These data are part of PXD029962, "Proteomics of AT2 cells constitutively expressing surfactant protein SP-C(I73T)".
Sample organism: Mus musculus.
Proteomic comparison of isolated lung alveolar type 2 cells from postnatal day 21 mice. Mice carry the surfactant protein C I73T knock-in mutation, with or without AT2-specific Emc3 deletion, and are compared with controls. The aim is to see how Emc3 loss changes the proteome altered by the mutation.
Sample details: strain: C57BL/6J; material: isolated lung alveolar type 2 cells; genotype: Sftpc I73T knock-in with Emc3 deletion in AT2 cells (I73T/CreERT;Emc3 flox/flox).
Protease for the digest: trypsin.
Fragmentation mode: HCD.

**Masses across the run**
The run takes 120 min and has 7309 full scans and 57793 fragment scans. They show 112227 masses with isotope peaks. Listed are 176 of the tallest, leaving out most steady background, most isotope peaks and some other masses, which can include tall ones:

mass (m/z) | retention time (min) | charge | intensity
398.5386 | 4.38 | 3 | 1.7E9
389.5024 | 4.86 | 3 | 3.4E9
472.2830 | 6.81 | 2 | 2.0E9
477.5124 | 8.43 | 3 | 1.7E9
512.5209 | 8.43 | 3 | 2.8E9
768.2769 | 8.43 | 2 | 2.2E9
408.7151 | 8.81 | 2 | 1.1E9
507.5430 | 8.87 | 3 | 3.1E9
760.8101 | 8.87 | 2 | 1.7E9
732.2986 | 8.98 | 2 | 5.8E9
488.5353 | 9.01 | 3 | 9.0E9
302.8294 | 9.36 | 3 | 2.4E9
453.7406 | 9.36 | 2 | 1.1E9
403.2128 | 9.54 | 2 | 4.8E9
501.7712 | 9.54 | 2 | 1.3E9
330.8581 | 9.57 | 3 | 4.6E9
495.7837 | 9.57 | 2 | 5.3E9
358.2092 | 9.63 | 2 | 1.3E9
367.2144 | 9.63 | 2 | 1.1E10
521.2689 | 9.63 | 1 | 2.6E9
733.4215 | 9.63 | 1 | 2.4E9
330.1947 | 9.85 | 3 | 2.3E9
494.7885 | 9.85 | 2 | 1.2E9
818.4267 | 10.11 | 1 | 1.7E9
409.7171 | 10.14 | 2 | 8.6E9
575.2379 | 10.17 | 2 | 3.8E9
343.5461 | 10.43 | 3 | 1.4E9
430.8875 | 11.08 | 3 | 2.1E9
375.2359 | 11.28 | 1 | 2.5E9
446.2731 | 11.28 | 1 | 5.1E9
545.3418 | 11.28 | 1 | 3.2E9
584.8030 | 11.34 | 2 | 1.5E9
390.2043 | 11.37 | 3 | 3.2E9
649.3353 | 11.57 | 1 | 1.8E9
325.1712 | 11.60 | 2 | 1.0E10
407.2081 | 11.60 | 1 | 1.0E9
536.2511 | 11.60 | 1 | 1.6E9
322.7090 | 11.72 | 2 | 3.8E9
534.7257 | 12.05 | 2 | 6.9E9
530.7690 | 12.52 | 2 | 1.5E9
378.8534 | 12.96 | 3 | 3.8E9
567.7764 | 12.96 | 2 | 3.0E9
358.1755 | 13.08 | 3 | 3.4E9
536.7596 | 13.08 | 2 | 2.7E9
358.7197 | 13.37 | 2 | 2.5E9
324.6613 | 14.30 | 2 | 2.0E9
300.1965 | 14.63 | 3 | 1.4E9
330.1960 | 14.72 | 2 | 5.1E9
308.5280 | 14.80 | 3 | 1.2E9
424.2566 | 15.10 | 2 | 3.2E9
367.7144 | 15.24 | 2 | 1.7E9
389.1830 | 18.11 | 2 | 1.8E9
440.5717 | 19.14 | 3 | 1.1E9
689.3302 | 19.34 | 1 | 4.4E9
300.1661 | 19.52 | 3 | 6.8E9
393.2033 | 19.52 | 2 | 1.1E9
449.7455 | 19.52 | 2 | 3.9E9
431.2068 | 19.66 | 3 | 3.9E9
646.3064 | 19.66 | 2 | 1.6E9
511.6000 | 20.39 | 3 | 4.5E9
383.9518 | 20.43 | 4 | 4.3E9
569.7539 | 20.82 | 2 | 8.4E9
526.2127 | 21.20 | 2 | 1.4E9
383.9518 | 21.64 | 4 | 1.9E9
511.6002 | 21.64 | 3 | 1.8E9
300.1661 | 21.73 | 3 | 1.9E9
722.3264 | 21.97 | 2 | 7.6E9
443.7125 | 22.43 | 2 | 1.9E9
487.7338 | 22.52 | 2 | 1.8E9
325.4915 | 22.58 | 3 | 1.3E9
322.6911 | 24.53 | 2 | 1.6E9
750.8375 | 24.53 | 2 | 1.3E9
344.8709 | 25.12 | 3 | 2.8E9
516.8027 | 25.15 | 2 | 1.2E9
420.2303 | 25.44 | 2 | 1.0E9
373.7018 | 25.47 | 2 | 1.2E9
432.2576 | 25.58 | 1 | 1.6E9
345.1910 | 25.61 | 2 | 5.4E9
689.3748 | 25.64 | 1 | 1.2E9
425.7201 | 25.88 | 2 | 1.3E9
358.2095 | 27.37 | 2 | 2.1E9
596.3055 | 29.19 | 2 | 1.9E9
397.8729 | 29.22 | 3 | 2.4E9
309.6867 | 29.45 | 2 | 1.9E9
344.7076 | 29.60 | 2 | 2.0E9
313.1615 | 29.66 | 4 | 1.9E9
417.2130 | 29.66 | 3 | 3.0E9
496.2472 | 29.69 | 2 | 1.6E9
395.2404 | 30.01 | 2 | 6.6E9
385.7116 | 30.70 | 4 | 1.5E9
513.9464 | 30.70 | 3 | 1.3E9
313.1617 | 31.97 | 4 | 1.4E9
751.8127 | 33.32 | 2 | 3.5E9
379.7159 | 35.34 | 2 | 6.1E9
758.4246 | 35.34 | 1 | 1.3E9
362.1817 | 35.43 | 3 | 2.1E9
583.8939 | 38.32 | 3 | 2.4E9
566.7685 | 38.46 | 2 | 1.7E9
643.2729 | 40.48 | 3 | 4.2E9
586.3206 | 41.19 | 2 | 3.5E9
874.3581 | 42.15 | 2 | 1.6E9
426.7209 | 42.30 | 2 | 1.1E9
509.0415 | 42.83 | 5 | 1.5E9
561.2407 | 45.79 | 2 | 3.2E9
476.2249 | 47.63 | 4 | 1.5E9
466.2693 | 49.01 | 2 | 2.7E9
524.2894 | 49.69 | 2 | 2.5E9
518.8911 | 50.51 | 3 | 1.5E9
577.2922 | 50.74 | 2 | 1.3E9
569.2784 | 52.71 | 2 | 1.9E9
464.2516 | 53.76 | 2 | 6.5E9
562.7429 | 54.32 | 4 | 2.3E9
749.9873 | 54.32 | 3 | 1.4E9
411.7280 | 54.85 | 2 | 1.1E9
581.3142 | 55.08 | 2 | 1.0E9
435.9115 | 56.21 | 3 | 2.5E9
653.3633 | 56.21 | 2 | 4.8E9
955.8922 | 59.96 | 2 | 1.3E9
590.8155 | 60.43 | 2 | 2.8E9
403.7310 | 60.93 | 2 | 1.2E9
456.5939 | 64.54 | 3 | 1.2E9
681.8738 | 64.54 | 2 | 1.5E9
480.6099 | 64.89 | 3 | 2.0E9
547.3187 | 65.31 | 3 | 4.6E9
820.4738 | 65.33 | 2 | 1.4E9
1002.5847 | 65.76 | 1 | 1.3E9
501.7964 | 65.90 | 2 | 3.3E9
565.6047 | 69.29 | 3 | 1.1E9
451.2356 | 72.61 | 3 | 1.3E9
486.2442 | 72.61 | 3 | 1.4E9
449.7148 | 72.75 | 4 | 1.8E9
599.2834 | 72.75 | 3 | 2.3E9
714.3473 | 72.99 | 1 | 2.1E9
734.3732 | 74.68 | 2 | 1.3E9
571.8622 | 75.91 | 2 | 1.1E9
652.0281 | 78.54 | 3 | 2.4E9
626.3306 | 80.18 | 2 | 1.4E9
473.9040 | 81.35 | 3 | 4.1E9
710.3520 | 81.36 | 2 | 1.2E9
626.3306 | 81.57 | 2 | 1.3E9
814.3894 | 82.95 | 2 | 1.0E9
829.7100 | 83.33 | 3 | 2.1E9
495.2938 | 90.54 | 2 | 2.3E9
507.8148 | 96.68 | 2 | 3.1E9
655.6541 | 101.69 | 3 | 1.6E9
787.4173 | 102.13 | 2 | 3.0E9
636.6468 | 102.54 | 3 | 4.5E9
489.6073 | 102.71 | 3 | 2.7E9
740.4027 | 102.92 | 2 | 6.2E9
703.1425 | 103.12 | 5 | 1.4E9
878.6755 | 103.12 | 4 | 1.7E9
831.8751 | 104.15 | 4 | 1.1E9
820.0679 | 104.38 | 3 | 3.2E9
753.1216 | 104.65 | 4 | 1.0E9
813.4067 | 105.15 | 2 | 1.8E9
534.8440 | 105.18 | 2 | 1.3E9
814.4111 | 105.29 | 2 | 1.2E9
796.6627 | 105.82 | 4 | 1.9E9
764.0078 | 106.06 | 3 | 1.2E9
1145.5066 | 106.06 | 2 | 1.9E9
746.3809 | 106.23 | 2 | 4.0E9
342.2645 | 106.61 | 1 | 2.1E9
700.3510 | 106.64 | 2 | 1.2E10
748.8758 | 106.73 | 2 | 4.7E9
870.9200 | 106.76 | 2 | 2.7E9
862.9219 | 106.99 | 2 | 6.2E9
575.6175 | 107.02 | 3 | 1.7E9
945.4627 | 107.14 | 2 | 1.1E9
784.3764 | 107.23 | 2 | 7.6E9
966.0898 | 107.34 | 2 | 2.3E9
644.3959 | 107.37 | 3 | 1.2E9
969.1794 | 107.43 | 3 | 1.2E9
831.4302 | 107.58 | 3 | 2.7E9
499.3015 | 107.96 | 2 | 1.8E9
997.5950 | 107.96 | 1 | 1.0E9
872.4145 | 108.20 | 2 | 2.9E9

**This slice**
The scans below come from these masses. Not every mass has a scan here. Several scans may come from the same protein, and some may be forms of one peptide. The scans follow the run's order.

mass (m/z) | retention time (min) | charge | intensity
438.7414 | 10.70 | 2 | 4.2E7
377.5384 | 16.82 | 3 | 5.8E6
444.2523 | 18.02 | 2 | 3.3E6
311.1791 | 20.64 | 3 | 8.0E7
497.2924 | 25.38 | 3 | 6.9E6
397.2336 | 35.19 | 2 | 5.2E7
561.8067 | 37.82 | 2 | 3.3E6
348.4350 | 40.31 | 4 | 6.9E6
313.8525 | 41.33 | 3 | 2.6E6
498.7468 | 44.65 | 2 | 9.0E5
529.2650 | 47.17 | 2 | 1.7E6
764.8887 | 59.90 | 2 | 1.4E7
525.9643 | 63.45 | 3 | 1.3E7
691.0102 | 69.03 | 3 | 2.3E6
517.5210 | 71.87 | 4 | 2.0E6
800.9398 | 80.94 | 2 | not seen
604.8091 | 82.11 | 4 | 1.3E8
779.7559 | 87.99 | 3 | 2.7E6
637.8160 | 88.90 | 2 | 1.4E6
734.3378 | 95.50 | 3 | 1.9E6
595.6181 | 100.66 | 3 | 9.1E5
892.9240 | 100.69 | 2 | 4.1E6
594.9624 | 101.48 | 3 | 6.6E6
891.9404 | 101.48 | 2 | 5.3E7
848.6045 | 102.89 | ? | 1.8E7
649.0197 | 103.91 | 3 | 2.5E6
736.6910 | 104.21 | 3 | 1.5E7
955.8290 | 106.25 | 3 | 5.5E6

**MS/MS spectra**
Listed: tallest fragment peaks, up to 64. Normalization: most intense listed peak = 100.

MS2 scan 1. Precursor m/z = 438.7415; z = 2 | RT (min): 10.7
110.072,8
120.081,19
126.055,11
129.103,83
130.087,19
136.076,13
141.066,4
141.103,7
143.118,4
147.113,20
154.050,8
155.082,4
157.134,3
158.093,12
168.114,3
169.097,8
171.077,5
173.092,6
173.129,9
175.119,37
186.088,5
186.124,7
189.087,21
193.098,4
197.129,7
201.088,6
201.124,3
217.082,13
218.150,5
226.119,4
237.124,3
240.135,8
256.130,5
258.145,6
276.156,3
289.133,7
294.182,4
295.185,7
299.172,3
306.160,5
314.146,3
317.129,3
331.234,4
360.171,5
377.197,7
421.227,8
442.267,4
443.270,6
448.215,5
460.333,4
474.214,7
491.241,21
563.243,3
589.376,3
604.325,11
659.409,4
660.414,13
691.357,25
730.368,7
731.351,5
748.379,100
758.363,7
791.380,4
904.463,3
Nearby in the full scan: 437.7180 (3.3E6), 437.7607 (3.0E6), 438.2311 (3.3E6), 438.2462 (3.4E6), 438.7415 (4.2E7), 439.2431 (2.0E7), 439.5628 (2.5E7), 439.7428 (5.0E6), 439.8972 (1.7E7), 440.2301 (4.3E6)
Proposed peptide: KGSINAMR
Estimated confidence: almost certain, 99%
Also possible: n/a
Protein: Glutathione S-transferase kappa 1 (Gstk1, Q9DCM2)
Assigned peaks:
* 748.38 = y7
* 175.12 = y1
* 691.36 = y6
* 491.24 = y4
* 158.09 = y1-NH3
* 604.33 = y5
* 173.13 = internal SI-CO
* 169.10 = b2-NH3
* 240.14 = internal GSI-H2O
* 730.37 = y7-H2O
* 377.20 = y3
* 289.13 = y2-NH3
* 474.21 = y4-NH3
* 186.12 = b2
* 258.15 = internal GSI
* 731.35 = y7-NH3
* 360.17 = y3-NH3
* 256.13 = b3-NH3
* 186.09 = internal NA
* 306.16 = y2
* 201.12 = internal SI
* 168.11 = b2-H2O
* 299.17 = internal INA
* 317.13 = internal NAM

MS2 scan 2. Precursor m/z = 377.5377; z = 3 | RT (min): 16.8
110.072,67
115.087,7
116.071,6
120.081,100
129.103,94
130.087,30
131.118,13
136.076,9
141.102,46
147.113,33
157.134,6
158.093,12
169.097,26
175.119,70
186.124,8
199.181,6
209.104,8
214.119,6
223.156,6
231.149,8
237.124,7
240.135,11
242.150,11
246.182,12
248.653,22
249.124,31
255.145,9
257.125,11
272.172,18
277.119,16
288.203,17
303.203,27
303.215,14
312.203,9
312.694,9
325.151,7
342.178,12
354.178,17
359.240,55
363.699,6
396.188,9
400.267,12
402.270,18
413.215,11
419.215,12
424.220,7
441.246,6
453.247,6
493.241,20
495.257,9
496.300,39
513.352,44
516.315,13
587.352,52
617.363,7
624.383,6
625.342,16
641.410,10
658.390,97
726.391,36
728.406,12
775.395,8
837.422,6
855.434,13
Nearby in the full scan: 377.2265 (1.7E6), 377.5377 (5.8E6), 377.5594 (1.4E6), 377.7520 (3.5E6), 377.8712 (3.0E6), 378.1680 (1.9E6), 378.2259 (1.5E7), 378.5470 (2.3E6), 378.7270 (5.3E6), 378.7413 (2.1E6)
Proposed peptide: EILLQEEEK
Estimated confidence: about even, 55%
Also possible: EPPYGADILR, less likely, 10%
More than one sequence is compatible with the scan.
Protein: TBC1 domain family member 31 (Tbc1d31, Q6NXY1), if the peptide is right
Assigned peaks, taking the likeliest candidate:
* 129.10 = y1-H2O
* 726.39 = b6
* 147.11 = y1
* 130.09 = y1-NH3
* 855.43 = b7
* 775.40 = y6
* 837.42 = b7-H2O

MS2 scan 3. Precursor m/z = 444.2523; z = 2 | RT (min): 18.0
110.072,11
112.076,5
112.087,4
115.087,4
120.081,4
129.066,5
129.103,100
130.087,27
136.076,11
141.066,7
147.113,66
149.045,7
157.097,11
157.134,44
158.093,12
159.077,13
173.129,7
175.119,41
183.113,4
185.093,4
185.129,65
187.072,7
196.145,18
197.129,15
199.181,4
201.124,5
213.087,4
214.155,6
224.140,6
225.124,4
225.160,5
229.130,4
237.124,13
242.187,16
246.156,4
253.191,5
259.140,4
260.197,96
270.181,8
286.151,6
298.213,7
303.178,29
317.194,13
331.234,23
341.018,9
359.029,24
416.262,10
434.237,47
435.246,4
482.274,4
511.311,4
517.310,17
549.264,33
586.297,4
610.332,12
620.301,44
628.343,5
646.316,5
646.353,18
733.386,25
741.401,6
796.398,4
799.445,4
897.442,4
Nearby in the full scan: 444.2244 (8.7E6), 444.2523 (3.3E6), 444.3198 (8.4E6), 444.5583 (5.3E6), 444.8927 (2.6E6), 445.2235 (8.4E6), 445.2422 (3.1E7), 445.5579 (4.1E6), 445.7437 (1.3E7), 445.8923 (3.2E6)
Proposed peptide: QLETVAAR
Estimated confidence: highly likely, 90%
Also possible: n/a
Protein: Intraflagellar transport protein 172 homolog (Ift172, Q6VH22)
Assigned peaks:
* 175.12 = y1
* 646.35 = y6
* 517.31 = y5
* 317.19 = y3
* 158.09 = y1-NH3
* 416.26 = y4
* 214.16 = a2
* 224.14 = b2-H2O
* 628.34 = y6-H2O
* 435.25 = p-H2O²⁺
* 246.16 = y2
* 225.12 = b2-NH3
* 229.13 = y2-NH3
* 112.09 = imm R-NH3

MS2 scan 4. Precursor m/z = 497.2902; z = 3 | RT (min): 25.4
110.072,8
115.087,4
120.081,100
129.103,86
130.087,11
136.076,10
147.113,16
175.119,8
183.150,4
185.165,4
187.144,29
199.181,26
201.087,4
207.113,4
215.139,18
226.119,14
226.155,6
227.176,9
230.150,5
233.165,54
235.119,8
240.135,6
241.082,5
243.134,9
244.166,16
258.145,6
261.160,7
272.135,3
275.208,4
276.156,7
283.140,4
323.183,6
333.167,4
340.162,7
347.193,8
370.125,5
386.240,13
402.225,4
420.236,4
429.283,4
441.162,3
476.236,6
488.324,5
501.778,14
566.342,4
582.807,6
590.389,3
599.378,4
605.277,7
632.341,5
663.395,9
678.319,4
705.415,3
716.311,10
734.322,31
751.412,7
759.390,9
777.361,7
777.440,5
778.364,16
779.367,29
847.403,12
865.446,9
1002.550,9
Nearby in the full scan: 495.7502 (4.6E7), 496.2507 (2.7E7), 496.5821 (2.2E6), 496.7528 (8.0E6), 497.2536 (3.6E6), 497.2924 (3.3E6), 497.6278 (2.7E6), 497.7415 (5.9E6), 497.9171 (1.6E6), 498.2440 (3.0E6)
Proposed peptide: LLVGNKC[+57.0215]DLTTKK
Estimated confidence: highly likely, 90%
Also possible: n/a
Protein: Ras-related protein Rab-1A (Rab1a, P62821)
Assigned peaks:
* 129.10 = y1-H2O
* 199.18 = a2
* 147.11 = y1
* 130.09 = y1-NH3
* 865.45 = y7
* 227.18 = b2
* 582.81 = y10²⁺
* 230.15 = y4-H2O²⁺
* 632.34 = y11²⁺
* 275.21 = y2
* 705.42 = y6
* 590.39 = y5

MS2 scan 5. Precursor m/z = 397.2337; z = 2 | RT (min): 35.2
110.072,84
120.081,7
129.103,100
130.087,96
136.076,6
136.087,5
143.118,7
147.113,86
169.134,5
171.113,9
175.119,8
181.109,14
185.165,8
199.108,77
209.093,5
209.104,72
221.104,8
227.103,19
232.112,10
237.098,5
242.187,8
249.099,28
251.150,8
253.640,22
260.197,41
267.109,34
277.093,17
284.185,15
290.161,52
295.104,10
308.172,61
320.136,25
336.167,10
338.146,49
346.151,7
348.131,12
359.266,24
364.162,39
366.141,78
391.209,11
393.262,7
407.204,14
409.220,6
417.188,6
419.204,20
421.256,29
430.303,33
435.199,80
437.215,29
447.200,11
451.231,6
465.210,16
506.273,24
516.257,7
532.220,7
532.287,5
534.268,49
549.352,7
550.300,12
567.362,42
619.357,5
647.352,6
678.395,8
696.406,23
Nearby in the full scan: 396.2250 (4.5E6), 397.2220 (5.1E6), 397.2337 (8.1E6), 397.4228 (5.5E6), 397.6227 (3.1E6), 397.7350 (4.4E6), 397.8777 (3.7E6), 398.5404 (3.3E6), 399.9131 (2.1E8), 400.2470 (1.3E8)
Proposed peptide: PEHAVLK
Estimated confidence: almost certain, 99%
Also possible: n/a
Protein: Heterogeneous nuclear ribonucleoprotein U (Hnrnpu, Q8VEK3)
Assigned peaks:
* 129.10 = y1-H2O
* 130.09 = y1-NH3
* 147.11 = y1
* 110.07 = imm H
* 435.20 = b4
* 199.11 = a2
* 209.10 = internal HA
* 308.17 = internal HAV
* 534.27 = b5
* 338.15 = internal EHA
* 567.36 = y5
* 260.20 = y2
* 364.16 = b3
* 267.11 = internal EH
* 430.30 = y4
* 421.26 = internal HAVL
* 437.22 = internal EHAV
* 249.10 = internal EH-H2O
* 320.14 = internal EHA-H2O
* 359.27 = y3
* 506.27 = a5
* 696.41 = y6
* 227.10 = b2
* 284.19 = y5²⁺
* 407.20 = a4
* 181.11 = internal HA-CO
* 336.17 = a3
* 171.11 = internal AV
* 242.19 = y2-H2O
* 678.40 = y6-H2O
* 516.26 = b5-H2O
* 346.15 = b3-H2O
* 143.12 = internal AV-CO
* 647.35 = b6
* 417.19 = b4-H2O
* 619.36 = a6
* 209.09 = b2-H2O

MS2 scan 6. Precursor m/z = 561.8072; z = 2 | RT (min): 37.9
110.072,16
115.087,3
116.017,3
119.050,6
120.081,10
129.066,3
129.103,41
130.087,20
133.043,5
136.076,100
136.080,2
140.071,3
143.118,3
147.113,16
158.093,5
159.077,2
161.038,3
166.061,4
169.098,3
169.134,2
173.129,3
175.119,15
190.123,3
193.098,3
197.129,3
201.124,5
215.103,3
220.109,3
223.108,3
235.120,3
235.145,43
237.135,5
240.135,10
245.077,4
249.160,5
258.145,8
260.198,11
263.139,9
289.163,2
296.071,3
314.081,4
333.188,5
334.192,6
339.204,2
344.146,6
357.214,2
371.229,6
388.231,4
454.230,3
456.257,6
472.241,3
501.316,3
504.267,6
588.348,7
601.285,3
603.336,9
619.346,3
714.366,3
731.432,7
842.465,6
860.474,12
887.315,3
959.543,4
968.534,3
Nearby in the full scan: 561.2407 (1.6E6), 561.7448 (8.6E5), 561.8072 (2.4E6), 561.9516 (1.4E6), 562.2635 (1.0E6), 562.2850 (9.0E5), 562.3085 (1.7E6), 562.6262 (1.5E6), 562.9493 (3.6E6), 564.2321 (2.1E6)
Proposed peptide: YVEKVDELK
Estimated confidence: almost certain, 99%
Also possible: n/a
Protein: Acyl-CoA-binding protein (Dbi, P31786)
Assigned peaks:
* 136.08 = imm Y
* 235.15 = a2
* 129.10 = y1-H2O
* 130.09 = y1-NH3
* 147.11 = y1
* 860.47 = y7
* 260.20 = y2
* 240.14 = internal EK-H2O
* 603.34 = y5
* 263.14 = b2
* 258.15 = internal EK
* 731.43 = y6
* 842.47 = y7-H2O
* 371.23 = y3-H2O
* 504.27 = y4
* 344.15 = internal VDE
* 245.08 = internal DE
* 959.54 = y8
* 472.24 = internal EKVD
* 215.10 = internal VD
* 619.35 = b5
* 357.21 = y6-H2O²⁺

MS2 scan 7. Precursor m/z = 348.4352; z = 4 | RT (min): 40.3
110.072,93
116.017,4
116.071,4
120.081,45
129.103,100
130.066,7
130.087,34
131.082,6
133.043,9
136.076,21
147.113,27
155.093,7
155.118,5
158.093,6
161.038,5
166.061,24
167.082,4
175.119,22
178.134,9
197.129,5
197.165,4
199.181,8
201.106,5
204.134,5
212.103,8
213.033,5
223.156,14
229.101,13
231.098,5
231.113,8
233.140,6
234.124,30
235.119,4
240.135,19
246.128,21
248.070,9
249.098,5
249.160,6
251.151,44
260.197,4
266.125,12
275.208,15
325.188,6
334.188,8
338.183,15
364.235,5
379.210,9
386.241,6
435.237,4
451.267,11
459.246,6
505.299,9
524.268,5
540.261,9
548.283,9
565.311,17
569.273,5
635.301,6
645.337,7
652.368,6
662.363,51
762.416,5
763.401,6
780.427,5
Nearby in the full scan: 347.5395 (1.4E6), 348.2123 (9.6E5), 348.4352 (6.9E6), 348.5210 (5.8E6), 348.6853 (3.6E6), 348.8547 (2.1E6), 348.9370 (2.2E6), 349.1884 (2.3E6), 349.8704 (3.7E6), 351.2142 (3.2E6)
Proposed peptide: SC[+57.0215]LLHQFTEKK
Estimated confidence: almost certain, 99%
Also possible: n/a
Protein: Ras-related protein Rab-14 (Rab14, Q91V41)
Assigned peaks:
* 129.10 = y1-H2O
* 110.07 = imm H
* 120.08 = imm F
* 130.09 = y1-NH3
* 147.11 = y1
* 275.21 = y2
* 133.04 = imm C(cam)
* 379.21 = internal LHQ
* 248.07 = b2
* 505.30 = y4
* 763.40 = y6-NH3
* 459.25 = y7²⁺
* 386.24 = y3-H2O
* 652.37 = y5
* 780.43 = y6
* 364.24 = internal LLH
* 762.42 = y6-H2O
* 524.27 = internal C[+57.0215]LLH
* 435.24 = y10³⁺

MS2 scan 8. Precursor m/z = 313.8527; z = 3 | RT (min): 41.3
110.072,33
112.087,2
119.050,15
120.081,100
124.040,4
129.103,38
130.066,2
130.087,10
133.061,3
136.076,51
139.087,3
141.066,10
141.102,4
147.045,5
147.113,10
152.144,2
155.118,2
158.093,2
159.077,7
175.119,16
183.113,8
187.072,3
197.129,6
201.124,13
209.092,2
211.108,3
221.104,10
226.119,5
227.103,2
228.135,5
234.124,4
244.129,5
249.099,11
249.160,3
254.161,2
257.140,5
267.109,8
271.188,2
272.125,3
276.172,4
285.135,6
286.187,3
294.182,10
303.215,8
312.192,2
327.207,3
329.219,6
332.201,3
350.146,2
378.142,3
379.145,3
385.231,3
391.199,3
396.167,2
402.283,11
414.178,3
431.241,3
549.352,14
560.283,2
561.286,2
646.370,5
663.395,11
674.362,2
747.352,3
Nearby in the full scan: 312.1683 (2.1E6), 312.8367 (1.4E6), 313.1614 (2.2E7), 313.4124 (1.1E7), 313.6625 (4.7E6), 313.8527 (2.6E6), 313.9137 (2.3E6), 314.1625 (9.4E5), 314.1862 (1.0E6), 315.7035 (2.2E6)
Proposed peptide: LYGGRVFK
Estimated confidence: almost certain, 98%
Also possible: n/a
Protein: FERM and PDZ domain-containing protein 4 (Frmpd4, A2AFR3)
Assigned peaks:
* 120.08 = imm F
* 136.08 = imm Y
* 129.10 = y1-H2O
* 549.35 = y4
* 663.40 = y6
* 130.09 = y1-NH3
* 147.11 = y1
* 294.18 = y2
* 197.13 = y3²⁺
* 646.37 = b6
* 276.17 = y2-H2O
* 249.16 = a2
* 391.20 = b4
* 332.20 = y6²⁺
* 112.09 = imm R-NH3

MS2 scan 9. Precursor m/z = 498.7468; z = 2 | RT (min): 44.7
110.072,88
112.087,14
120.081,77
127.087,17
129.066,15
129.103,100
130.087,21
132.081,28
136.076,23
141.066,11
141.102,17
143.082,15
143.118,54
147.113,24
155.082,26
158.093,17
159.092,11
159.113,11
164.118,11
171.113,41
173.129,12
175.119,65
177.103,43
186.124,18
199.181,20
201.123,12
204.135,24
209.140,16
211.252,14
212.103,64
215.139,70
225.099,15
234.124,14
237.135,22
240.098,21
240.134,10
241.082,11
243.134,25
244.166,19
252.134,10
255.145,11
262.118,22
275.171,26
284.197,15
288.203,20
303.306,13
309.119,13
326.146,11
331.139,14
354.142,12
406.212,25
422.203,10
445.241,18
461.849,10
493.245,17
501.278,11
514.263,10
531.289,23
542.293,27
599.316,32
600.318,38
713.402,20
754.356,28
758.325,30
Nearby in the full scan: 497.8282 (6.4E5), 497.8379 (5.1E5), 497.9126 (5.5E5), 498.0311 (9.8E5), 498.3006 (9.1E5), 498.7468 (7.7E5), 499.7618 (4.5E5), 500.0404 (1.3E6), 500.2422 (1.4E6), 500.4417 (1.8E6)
Proposed peptide: LENFSMAGK
Estimated confidence: almost certain, 99%
Also possible: n/a
Protein: Stonin-1 (Ston1, Q8CDJ8)
Assigned peaks:
* 129.10 = y1-H2O
* 120.08 = imm F
* 215.14 = a2
* 754.36 = y7
* 275.17 = y3
* 406.21 = y4
* 243.13 = b2
* 147.11 = y1
* 204.14 = y2
* 130.09 = y1-NH3
* 186.12 = y2-H2O
* 493.25 = y5

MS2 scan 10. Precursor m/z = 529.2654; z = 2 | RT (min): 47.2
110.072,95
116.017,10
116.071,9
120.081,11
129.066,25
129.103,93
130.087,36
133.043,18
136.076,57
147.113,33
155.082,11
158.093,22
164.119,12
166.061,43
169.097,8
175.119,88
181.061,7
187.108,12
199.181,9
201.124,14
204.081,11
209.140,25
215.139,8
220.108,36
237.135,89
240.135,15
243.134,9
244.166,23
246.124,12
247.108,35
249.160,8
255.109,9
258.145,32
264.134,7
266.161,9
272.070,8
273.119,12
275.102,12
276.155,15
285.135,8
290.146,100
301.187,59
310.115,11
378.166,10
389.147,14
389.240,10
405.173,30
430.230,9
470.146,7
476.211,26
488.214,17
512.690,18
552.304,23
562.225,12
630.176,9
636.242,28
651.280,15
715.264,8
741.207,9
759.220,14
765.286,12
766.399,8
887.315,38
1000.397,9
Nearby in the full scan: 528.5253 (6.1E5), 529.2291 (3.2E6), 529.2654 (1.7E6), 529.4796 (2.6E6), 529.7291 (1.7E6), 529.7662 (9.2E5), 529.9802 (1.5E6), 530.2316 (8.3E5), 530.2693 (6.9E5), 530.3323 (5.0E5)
Proposed peptide: QYDVYLEK
Estimated confidence: almost certain, 99%
Also possible: n/a
Protein: Clusterin-associated protein 1 (Cluap1, Q8R3P7)
Assigned peaks:
* 129.10 = y1-H2O
* 136.08 = imm Y
* 130.09 = y1-NH3
* 147.11 = y1
* 258.15 = y2-H2O
* 552.30 = y4
* 488.21 = b4-H2O
* 276.16 = y2
* 651.28 = b5-H2O
* 389.15 = b3-H2O
* 275.10 = b2-NH3
* 389.24 = y3
* 766.40 = y6
* 264.13 = a2
Looks chimeric with: VHKEC[+57.0215]C[+57.0215]HGDLLEC[+57.0215]ADDR, 4+, precursor 529.23. Ions: y1 175.12, b2 237.14, y2 290.15, y3 405.17, y4 476.21, y5 636.24, y6 765.29

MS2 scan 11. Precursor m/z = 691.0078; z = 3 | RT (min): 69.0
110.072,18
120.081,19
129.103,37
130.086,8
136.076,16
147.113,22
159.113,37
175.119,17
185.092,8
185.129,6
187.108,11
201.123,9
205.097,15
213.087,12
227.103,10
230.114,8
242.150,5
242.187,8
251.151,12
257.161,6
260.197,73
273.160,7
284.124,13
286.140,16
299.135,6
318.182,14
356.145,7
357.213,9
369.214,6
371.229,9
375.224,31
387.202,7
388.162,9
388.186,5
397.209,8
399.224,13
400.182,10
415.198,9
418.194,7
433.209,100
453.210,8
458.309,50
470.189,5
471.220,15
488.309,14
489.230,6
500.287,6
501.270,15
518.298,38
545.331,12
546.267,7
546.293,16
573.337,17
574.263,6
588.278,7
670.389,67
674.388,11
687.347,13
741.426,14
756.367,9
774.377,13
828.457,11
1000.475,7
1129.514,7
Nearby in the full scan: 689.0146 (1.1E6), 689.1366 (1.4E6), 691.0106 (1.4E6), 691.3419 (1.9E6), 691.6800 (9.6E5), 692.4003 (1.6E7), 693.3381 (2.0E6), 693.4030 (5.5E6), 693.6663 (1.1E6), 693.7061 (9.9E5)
Proposed peptide: SVSYHLSPEENSAPDALVR
Estimated confidence: almost certain, 99%
Also possible: n/a
Protein: Protein phosphatase 1 regulatory subunit 16A (Ppp1r16a, Q923M0)
Assigned peaks:
* 670.39 = y6
* 458.31 = y4
* 159.11 = a2
* 110.07 = imm H
* 175.12 = y1
* 573.34 = y5
* 136.08 = imm Y
* 741.43 = y7
* 774.38 = b7
* 399.22 = internal DALV
* 687.35 = b6
* 284.12 = internal APD
* 187.11 = b2
* 828.46 = y8
* 756.37 = b7-H2O
* 388.16 = internal SYH
* 397.21 = internal PDAL
* 356.15 = internal PEE
* 1000.48 = b9
* 1129.51 = b10
* 546.27 = a5
* 574.26 = b5
* 257.16 = y2-NH3
* 470.19 = internal PEEN

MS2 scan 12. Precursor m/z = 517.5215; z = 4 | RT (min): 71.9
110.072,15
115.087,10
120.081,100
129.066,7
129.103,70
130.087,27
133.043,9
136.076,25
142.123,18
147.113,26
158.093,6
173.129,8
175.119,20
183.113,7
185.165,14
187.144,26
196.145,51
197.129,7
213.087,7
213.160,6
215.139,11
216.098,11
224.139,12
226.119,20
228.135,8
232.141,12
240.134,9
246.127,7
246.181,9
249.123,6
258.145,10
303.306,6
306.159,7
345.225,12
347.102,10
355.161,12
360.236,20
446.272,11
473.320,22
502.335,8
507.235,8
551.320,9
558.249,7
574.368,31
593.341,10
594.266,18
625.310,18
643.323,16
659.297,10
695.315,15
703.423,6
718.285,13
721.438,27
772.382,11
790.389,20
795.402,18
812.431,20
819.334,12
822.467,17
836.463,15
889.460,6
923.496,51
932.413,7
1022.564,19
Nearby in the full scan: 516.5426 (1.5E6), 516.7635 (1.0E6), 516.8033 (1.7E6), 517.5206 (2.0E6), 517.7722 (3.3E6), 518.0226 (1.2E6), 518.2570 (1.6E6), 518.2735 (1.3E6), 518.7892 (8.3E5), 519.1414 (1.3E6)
Proposed peptide: ITNEKGEC[+57.0215]IVSDFTIGRK
Estimated confidence: almost certain, 99%
Also possible: n/a
Protein: Nuclear pore complex protein Nup98-Nup96 (Nup98, Q6PFD9)
Assigned peaks:
* 120.08 = imm F
* 129.10 = y1-H2O
* 923.50 = y8
* 574.37 = y5
* 130.09 = y1-NH3
* 721.44 = y6
* 147.11 = y1
* 187.14 = a2
* 473.32 = y4
* 360.24 = y3
* 1022.56 = y9
* 836.46 = y7
* 772.38 = b7
* 215.14 = b2
* 347.10 = internal GEC[+57.0215]
* 133.04 = imm C(cam)
* 932.41 = b8
* 197.13 = b2-H2O
* 703.42 = y6-H2O

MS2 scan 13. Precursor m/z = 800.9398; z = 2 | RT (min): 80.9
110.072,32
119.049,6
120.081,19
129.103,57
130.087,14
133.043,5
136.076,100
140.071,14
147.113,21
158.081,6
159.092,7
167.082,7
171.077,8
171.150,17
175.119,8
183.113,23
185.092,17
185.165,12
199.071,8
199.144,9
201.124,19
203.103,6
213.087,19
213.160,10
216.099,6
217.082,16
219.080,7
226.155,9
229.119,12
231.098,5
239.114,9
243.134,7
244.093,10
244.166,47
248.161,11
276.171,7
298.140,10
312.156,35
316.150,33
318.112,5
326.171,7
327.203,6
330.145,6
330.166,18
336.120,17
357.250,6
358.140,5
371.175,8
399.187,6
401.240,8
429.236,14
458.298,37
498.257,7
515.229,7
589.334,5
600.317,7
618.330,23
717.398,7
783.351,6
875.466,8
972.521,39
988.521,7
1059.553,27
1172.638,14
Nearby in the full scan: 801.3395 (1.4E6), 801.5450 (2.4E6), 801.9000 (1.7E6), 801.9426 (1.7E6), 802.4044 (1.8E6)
Proposed peptide: ISEVLSPGTVC[+57.0215]PLTK
Estimated confidence: almost certain, 99%
Also possible: n/a
Protein: Serpin B8 (Serpinb8, O08800)
Assigned peaks:
* 129.10 = y1-H2O
* 972.52 = y9
* 458.30 = y4
* 312.16 = b3-H2O
* 316.15 = internal SEV
* 1059.55 = y10
* 618.33 = y5
* 183.11 = b2-H2O
* 147.11 = y1
* 201.12 = b2
* 330.17 = b3
* 1172.64 = y11
* 130.09 = y1-NH3
* 429.24 = b4
* 248.16 = y2
* 298.14 = internal SEV-H2O
* 875.47 = y8
* 401.24 = a4
* 371.18 = internal C[+57.0215]PL
* 600.32 = y5-H2O
* 717.40 = y6
* 515.23 = internal PGTVC[+57.0215]
* 133.04 = imm C(cam)

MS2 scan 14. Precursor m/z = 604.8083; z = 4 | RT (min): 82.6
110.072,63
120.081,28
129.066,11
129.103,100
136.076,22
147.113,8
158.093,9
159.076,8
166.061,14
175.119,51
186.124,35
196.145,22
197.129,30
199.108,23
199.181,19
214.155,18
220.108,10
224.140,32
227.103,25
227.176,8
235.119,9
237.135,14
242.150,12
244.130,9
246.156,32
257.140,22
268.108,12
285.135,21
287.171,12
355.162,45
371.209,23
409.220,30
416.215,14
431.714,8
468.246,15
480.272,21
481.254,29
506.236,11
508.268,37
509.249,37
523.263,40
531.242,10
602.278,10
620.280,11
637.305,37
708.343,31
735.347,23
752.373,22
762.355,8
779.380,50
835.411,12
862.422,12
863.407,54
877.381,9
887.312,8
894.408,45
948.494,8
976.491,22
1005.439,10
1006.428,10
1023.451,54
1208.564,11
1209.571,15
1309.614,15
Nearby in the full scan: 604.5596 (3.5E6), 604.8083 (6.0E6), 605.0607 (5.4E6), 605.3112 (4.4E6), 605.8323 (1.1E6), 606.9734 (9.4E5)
Proposed peptide: none found

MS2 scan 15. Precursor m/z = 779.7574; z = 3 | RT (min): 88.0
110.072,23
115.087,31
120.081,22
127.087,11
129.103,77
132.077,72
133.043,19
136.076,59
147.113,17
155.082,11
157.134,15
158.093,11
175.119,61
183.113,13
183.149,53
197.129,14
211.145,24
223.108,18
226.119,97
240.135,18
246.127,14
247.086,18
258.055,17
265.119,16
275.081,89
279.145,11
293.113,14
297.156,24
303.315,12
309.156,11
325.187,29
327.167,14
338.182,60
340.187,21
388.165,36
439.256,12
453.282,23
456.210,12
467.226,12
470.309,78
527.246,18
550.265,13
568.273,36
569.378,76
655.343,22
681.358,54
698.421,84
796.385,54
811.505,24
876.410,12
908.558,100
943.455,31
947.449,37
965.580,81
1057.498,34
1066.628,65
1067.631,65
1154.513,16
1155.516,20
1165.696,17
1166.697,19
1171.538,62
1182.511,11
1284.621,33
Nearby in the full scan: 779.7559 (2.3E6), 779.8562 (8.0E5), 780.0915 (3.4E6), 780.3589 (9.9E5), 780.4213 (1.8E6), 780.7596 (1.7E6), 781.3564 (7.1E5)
Proposed peptide: YEKPQTEAPQVTGPIEVPVVR
Estimated confidence: almost certain, 99%
Also possible: n/a
Protein: Cysteine-rich protein 2 (Crip2, Q9DCT8)
Assigned peaks:
* 908.56 = y8
* 698.42 = y6
* 965.58 = y9
* 470.31 = y4
* 569.38 = y5
* 1067.63 = y10 iso1
* 1066.63 = y10
* 175.12 = y1
* 136.08 = imm Y
* 947.45 = b8
* 325.19 = internal PQV
* 811.51 = y7
* 297.16 = internal APQ
* 453.28 = y4-NH3
* 340.19 = internal PIE
* 1166.70 = y11 iso1
* 527.25 = internal PQTEA
* 1165.70 = y11
* 265.12 = a2
* 293.11 = b2
* 327.17 = internal PQT
* 439.26 = internal PIEV
* 456.21 = internal PQTE
* 876.41 = b7
* 158.09 = y1-NH3
* 309.16 = internal PQT-H2O

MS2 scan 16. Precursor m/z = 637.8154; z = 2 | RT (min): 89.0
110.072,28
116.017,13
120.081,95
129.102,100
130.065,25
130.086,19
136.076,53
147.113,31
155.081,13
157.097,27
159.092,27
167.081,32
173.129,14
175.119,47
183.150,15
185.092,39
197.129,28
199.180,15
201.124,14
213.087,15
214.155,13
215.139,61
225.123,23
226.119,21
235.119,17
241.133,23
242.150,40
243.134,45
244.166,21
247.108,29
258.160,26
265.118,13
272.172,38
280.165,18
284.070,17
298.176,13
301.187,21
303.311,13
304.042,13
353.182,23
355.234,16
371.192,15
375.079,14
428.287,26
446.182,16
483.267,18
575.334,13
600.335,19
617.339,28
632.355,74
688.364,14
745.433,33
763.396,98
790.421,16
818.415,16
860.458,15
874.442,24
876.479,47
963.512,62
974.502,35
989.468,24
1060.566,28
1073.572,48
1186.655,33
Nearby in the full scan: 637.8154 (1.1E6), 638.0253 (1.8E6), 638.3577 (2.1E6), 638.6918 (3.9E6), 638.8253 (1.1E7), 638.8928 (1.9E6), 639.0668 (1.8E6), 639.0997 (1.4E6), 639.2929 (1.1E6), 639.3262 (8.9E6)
Proposed peptide: WVDWTVSEPR
Estimated confidence: highly likely, 90%
Also possible: n/a
Protein: Negative elongation factor D (Nelfcd, Q922L6)
Assigned peaks:
* 175.12 = y1
* 272.17 = y2
* 159.09 = imm W
* 258.16 = a2
* 874.44 = y7
* 989.47 = y8
* 688.36 = y6

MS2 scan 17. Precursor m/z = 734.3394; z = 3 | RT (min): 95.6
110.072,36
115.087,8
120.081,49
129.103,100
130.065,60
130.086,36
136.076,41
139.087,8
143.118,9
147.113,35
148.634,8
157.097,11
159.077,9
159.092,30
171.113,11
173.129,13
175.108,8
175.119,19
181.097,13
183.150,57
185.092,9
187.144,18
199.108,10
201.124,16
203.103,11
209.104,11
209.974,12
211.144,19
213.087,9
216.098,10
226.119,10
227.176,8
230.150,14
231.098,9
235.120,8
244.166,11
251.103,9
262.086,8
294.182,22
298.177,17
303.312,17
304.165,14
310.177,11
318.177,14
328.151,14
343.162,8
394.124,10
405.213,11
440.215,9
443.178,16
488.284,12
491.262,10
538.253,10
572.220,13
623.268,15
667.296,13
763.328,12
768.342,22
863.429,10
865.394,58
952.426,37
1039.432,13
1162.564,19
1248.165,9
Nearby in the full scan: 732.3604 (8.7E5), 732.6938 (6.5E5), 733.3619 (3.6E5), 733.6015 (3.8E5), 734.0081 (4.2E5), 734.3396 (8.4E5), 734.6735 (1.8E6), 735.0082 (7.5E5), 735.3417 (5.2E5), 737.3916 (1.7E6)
Proposed peptide: TKDYDWTEPLSPTEDEFK
Estimated confidence: almost certain, 99%
Also possible: n/a
Protein: Dipeptidyl peptidase 9 (Dpp9, Q8BVG4)
Assigned peaks:
* 129.10 = y1-H2O
* 865.39 = y7
* 120.08 = imm F
* 136.08 = imm Y
* 952.43 = y8
* 130.09 = y1-NH3
* 147.11 = y1
* 159.09 = imm W
* 768.34 = y6
* 294.18 = y2
* 1162.56 = y10
* 298.18 = internal PLS
* 443.18 = internal PTED
* 623.27 = b5
* 230.15 = b2
* 328.15 = b3-NH3
* 667.30 = y5
* 1039.43 = b8
* 572.22 = internal PTEDE
* 405.21 = y3-H2O
* 394.12 = internal DYD
* 538.25 = y4

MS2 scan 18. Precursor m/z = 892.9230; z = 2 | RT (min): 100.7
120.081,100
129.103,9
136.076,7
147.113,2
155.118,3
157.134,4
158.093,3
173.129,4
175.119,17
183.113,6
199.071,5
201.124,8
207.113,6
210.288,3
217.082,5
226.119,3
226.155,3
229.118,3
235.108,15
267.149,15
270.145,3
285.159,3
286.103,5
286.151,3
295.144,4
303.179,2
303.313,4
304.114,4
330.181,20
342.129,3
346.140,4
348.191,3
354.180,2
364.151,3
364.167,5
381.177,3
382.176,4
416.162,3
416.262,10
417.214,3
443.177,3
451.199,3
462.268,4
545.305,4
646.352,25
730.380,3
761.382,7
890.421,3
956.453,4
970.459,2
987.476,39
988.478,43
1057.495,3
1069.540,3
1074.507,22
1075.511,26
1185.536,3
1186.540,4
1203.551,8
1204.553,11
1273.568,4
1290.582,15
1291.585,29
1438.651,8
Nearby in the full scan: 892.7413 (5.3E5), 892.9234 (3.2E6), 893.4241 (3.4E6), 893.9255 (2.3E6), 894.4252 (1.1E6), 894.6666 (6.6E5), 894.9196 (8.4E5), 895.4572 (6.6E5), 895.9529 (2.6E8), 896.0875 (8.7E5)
Proposed peptide: LSFFSESPEDTELQR
Estimated confidence: almost certain, 99%
Also possible: n/a
Protein: Rhotekin (Rtkn, Q8C6B2)
Assigned peaks:
* 120.08 = imm F
* 988.48 = y8 iso1
* 987.48 = y8
* 1075.51 = y9 iso1
* 646.35 = y5
* 1074.51 = y9
* 330.18 = b3-H2O
* 175.12 = y1
* 267.15 = internal FF-CO
* 1290.58 = y11
* 235.11 = internal SF
* 1204.55 = y10 iso1
* 416.26 = y3
* 201.12 = b2
* 1203.55 = y10
* 761.38 = y6
* 207.11 = internal SF-CO
* 183.11 = b2-H2O
* 199.07 = internal SE-H2O
* 286.10 = internal SES-H2O
* 217.08 = internal SE
* 364.17 = internal SFF-H2O
* 304.11 = internal SES
* 382.18 = internal SFF
* 173.13 = a2
* 295.14 = internal FF
* 1186.54 = y10-H2O iso1
* 545.31 = y4
* 346.14 = internal FSE-H2O
* 1185.54 = y10-H2O
* 342.13 = internal PED
* 286.15 = y2-NH3
* 348.19 = b3
* 364.15 = internal FSE
* 158.09 = y1-NH3
* 443.18 = internal ESPE
* 890.42 = y7
* 303.18 = y2

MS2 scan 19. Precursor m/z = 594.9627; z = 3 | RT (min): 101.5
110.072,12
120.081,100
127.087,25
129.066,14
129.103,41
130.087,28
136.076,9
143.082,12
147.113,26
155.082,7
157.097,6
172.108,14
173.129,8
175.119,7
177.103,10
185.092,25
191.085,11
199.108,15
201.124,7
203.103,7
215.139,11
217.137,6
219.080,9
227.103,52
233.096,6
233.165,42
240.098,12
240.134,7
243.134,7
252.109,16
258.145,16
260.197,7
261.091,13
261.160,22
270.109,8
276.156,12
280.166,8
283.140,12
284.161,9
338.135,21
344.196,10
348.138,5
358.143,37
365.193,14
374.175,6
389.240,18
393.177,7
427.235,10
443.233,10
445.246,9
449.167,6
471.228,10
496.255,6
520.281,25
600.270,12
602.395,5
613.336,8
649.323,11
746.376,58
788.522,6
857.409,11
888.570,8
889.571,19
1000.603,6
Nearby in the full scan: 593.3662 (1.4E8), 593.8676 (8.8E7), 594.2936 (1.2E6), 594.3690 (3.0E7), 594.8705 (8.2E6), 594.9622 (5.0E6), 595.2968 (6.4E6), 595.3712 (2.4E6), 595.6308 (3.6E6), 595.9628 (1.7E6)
Proposed peptide: FLTTVSMEQPEMLEK
Estimated confidence: almost certain, 99%
Also possible: n/a
Protein: Glutathione S-transferase kappa 1 (Gstk1, Q9DCM2)
Assigned peaks:
* 120.08 = imm F
* 746.38 = y6
* 233.17 = a2
* 129.10 = y1-H2O
* 358.14 = internal PEM
* 130.09 = y1-NH3
* 147.11 = y1
* 520.28 = y4
* 261.16 = b2
* 389.24 = y3
* 258.15 = y2-H2O
* 276.16 = y2
* 600.27 = internal PEMLE
* 649.32 = y5
* 857.41 = y7-NH3
* 344.20 = b3-H2O
* 471.23 = internal PEML
* 445.25 = b4-H2O
* 374.18 = internal EML

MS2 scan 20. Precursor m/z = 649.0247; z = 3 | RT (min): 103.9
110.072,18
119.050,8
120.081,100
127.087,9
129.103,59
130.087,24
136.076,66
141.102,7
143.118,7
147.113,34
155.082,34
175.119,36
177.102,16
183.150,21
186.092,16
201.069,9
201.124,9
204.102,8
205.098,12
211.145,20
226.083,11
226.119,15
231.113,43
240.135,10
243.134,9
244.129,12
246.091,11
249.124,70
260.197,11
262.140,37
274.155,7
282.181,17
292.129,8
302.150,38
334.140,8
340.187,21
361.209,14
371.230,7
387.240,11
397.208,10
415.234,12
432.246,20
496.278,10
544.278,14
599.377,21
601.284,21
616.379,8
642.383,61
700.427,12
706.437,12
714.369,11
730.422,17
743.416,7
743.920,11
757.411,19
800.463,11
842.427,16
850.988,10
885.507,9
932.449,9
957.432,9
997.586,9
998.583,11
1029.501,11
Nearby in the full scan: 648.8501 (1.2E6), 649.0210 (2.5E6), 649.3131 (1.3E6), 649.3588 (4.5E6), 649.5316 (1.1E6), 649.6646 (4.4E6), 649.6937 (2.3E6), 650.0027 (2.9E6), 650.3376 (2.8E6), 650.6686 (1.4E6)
Proposed peptide: MNTLANRFPAVNSLIQR
Estimated confidence: highly likely, 90%
Also possible: n/a
Protein: Golgi SNAP receptor complex member 1 (Gosr1, O88630)
Assigned peaks:
* 120.08 = imm F
* 175.12 = y1
* 730.42 = y6
* 743.92 = y13²⁺ iso1
* 998.58 = y9 iso1
* 246.09 = b2
* 997.59 = y9
* 616.38 = y5
* 743.42 = y13²⁺
Looks chimeric with: EFPGFLENQKDPLAVDK, 3+, precursor 649.67. Ions: y1 147.11, y2 262.14, y3 361.21, y4 432.25, y6 642.38, y7 757.41, y8 885.51

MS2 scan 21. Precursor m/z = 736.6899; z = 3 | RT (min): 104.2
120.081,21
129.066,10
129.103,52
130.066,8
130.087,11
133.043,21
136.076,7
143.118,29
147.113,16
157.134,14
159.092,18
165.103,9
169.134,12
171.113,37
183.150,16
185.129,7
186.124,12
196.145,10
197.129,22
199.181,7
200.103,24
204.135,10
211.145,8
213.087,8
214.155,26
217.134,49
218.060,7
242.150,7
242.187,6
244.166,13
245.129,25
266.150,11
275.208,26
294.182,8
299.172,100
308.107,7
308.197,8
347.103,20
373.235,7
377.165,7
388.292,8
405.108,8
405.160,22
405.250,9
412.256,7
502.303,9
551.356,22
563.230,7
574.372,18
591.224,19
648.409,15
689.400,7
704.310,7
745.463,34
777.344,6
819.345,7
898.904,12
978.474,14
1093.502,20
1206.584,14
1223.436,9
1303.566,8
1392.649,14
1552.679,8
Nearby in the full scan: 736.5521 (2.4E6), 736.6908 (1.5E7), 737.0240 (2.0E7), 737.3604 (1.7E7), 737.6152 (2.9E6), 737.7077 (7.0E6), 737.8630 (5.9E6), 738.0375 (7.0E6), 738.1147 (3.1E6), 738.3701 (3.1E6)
Proposed peptide: VAQIPFC[+57.0215]GEIDC[+57.0215]EDWIKK
Estimated confidence: almost certain, 99%
Also possible: n/a
Protein: Bifunctional glutamate/proline--tRNA ligase (Eprs1, Q8CGC7)
Assigned peaks:
* 299.17 = b3
* 129.10 = y1-H2O
* 171.11 = b2
* 143.12 = a2
* 275.21 = y2
* 405.16 = internal PFC[+57.0215]
* 120.08 = imm F
* 133.04 = imm C(cam)
* 347.10 = internal C[+57.0215]GE
* 1093.50 = y8
* 591.22 = internal PFC[+57.0215]GE
* 574.37 = y4
* 159.09 = imm W
* 147.11 = y1
* 1392.65 = y11
* 978.47 = y7
* 1206.58 = y9
* 898.90 = y14²⁺
* 130.09 = y1-NH3
* 1552.68 = y12
* 405.11 = internal DC[+57.0215]E
* 388.29 = y3
* 689.40 = y5
* 704.31 = internal PFC[+57.0215]GEI
* 412.26 = b4

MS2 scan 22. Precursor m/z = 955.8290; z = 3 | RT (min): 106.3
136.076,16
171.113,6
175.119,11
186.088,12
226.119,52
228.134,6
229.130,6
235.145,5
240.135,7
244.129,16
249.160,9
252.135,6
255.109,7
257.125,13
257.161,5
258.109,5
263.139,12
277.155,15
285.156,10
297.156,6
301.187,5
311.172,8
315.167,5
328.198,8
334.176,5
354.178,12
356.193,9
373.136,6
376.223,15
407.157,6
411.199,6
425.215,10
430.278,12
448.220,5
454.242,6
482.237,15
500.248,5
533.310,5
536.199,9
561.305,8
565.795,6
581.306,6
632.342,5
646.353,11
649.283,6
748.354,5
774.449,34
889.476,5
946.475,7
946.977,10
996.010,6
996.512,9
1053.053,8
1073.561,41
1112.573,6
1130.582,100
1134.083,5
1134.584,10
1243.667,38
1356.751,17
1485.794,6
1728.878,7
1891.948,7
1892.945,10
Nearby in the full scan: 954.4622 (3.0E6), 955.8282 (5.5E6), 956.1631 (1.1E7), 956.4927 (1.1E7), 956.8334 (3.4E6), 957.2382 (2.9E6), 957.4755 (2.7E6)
Proposed peptide: GSVAGGAVYLVYDQELLGPSDKSEAALR
Estimated confidence: almost certain, 99%
Also possible: n/a
Protein: MICOS complex subunit MIC13 (Micos13, Q8R404)
Assigned peaks:
* 1130.58 = y11
* 226.12 = b3-H2O
* 1073.56 = y10
* 1243.67 = y12
* 774.45 = y7
* 1356.75 = y13
* 244.13 = b3
* 136.08 = imm Y
* 277.16 = internal YL
* 376.22 = internal VYL
* 482.24 = b7-H2O
* 257.13 = internal AGGA
* 186.09 = internal AGG
* 430.28 = y4
* 263.14 = internal VY
* 354.18 = b5-H2O
* 175.12 = y1
* 646.35 = y6
* 946.98 = y17²⁺ iso1
* 1892.95 = y17 iso1
* 285.16 = internal VAGG
* 1134.58 = y20²⁺ iso1
* 536.20 = internal YDQE
* 249.16 = internal YL-CO
* 996.51 = y18²⁺ iso1
* 946.48 = y17²⁺
* 1891.95 = y17
* 1728.88 = y16
* 411.20 = b6-H2O
* 1485.79 = y14
* 373.14 = internal DQE
* 407.16 = internal YDQ
* 297.16 = b4-H2O
* 996.01 = y18²⁺
* 228.13 = internal VAG
* 565.80 = y11²⁺
* 581.31 = b8-H2O
* 171.11 = internal VA
* 1112.57 = y11-H2O
* 500.25 = b7
* 315.17 = b4
* 889.48 = y8
* 235.15 = internal VY-CO
* 258.11 = internal QE
* 1134.08 = y20²⁺
* 334.18 = internal AVY

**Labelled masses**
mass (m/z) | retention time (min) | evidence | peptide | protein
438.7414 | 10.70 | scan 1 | KGSINAMR | Gstk1
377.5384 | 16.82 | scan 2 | EILLQEEEK (uncertain) | Tbc1d31, if the peptide is right
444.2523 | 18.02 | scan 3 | QLETVAAR | Ift172
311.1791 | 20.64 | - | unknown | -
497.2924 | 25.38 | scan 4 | LLVGNKC[+57.0215]DLTTKK | Rab1a
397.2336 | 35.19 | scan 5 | PEHAVLK | Hnrnpu
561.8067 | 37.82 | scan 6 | YVEKVDELK | Dbi
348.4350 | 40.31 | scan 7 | SC[+57.0215]LLHQFTEKK | Rab14
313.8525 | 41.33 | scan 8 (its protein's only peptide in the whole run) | LYGGRVFK | Frmpd4 (rests on one peptide)
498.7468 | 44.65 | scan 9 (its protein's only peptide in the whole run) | LENFSMAGK | Ston1 (rests on one peptide)
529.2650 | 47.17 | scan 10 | QYDVYLEK | Cluap1
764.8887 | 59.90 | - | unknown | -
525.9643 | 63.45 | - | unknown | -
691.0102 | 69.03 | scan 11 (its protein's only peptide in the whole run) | SVSYHLSPEENSAPDALVR | Ppp1r16a (rests on one peptide)
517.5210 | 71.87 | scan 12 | ITNEKGEC[+57.0215]IVSDFTIGRK | Nup98
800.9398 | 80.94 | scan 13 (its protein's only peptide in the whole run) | ISEVLSPGTVC[+57.0215]PLTK | Serpinb8 (rests on one peptide)
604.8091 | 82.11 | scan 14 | unknown | -
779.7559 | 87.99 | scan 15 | YEKPQTEAPQVTGPIEVPVVR | Crip2
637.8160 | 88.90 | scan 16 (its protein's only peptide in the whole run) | WVDWTVSEPR | Nelfcd (rests on one peptide)
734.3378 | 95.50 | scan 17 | TKDYDWTEPLSPTEDEFK | Dpp9
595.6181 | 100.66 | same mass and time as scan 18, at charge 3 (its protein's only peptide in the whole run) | LSFFSESPEDTELQR | Rtkn (rests on one peptide)
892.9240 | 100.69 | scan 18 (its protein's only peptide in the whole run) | LSFFSESPEDTELQR | Rtkn (rests on one peptide)
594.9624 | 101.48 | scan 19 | FLTTVSMEQPEMLEK | Gstk1
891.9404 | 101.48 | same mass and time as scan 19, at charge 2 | FLTTVSMEQPEMLEK | Gstk1
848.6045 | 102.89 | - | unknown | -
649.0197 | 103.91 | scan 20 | MNTLANRFPAVNSLIQR | Gosr1
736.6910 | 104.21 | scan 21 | VAQIPFC[+57.0215]GEIDC[+57.0215]EDWIKK | Eprs1
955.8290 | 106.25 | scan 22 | GSVAGGAVYLVYDQELLGPSDKSEAALR | Micos13

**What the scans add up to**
- Scans 1 and 19: 2 peptides of Glutathione S-transferase kappa 1 (Gstk1, Q9DCM2). These scans cover residues 94-116 of its 226 residues.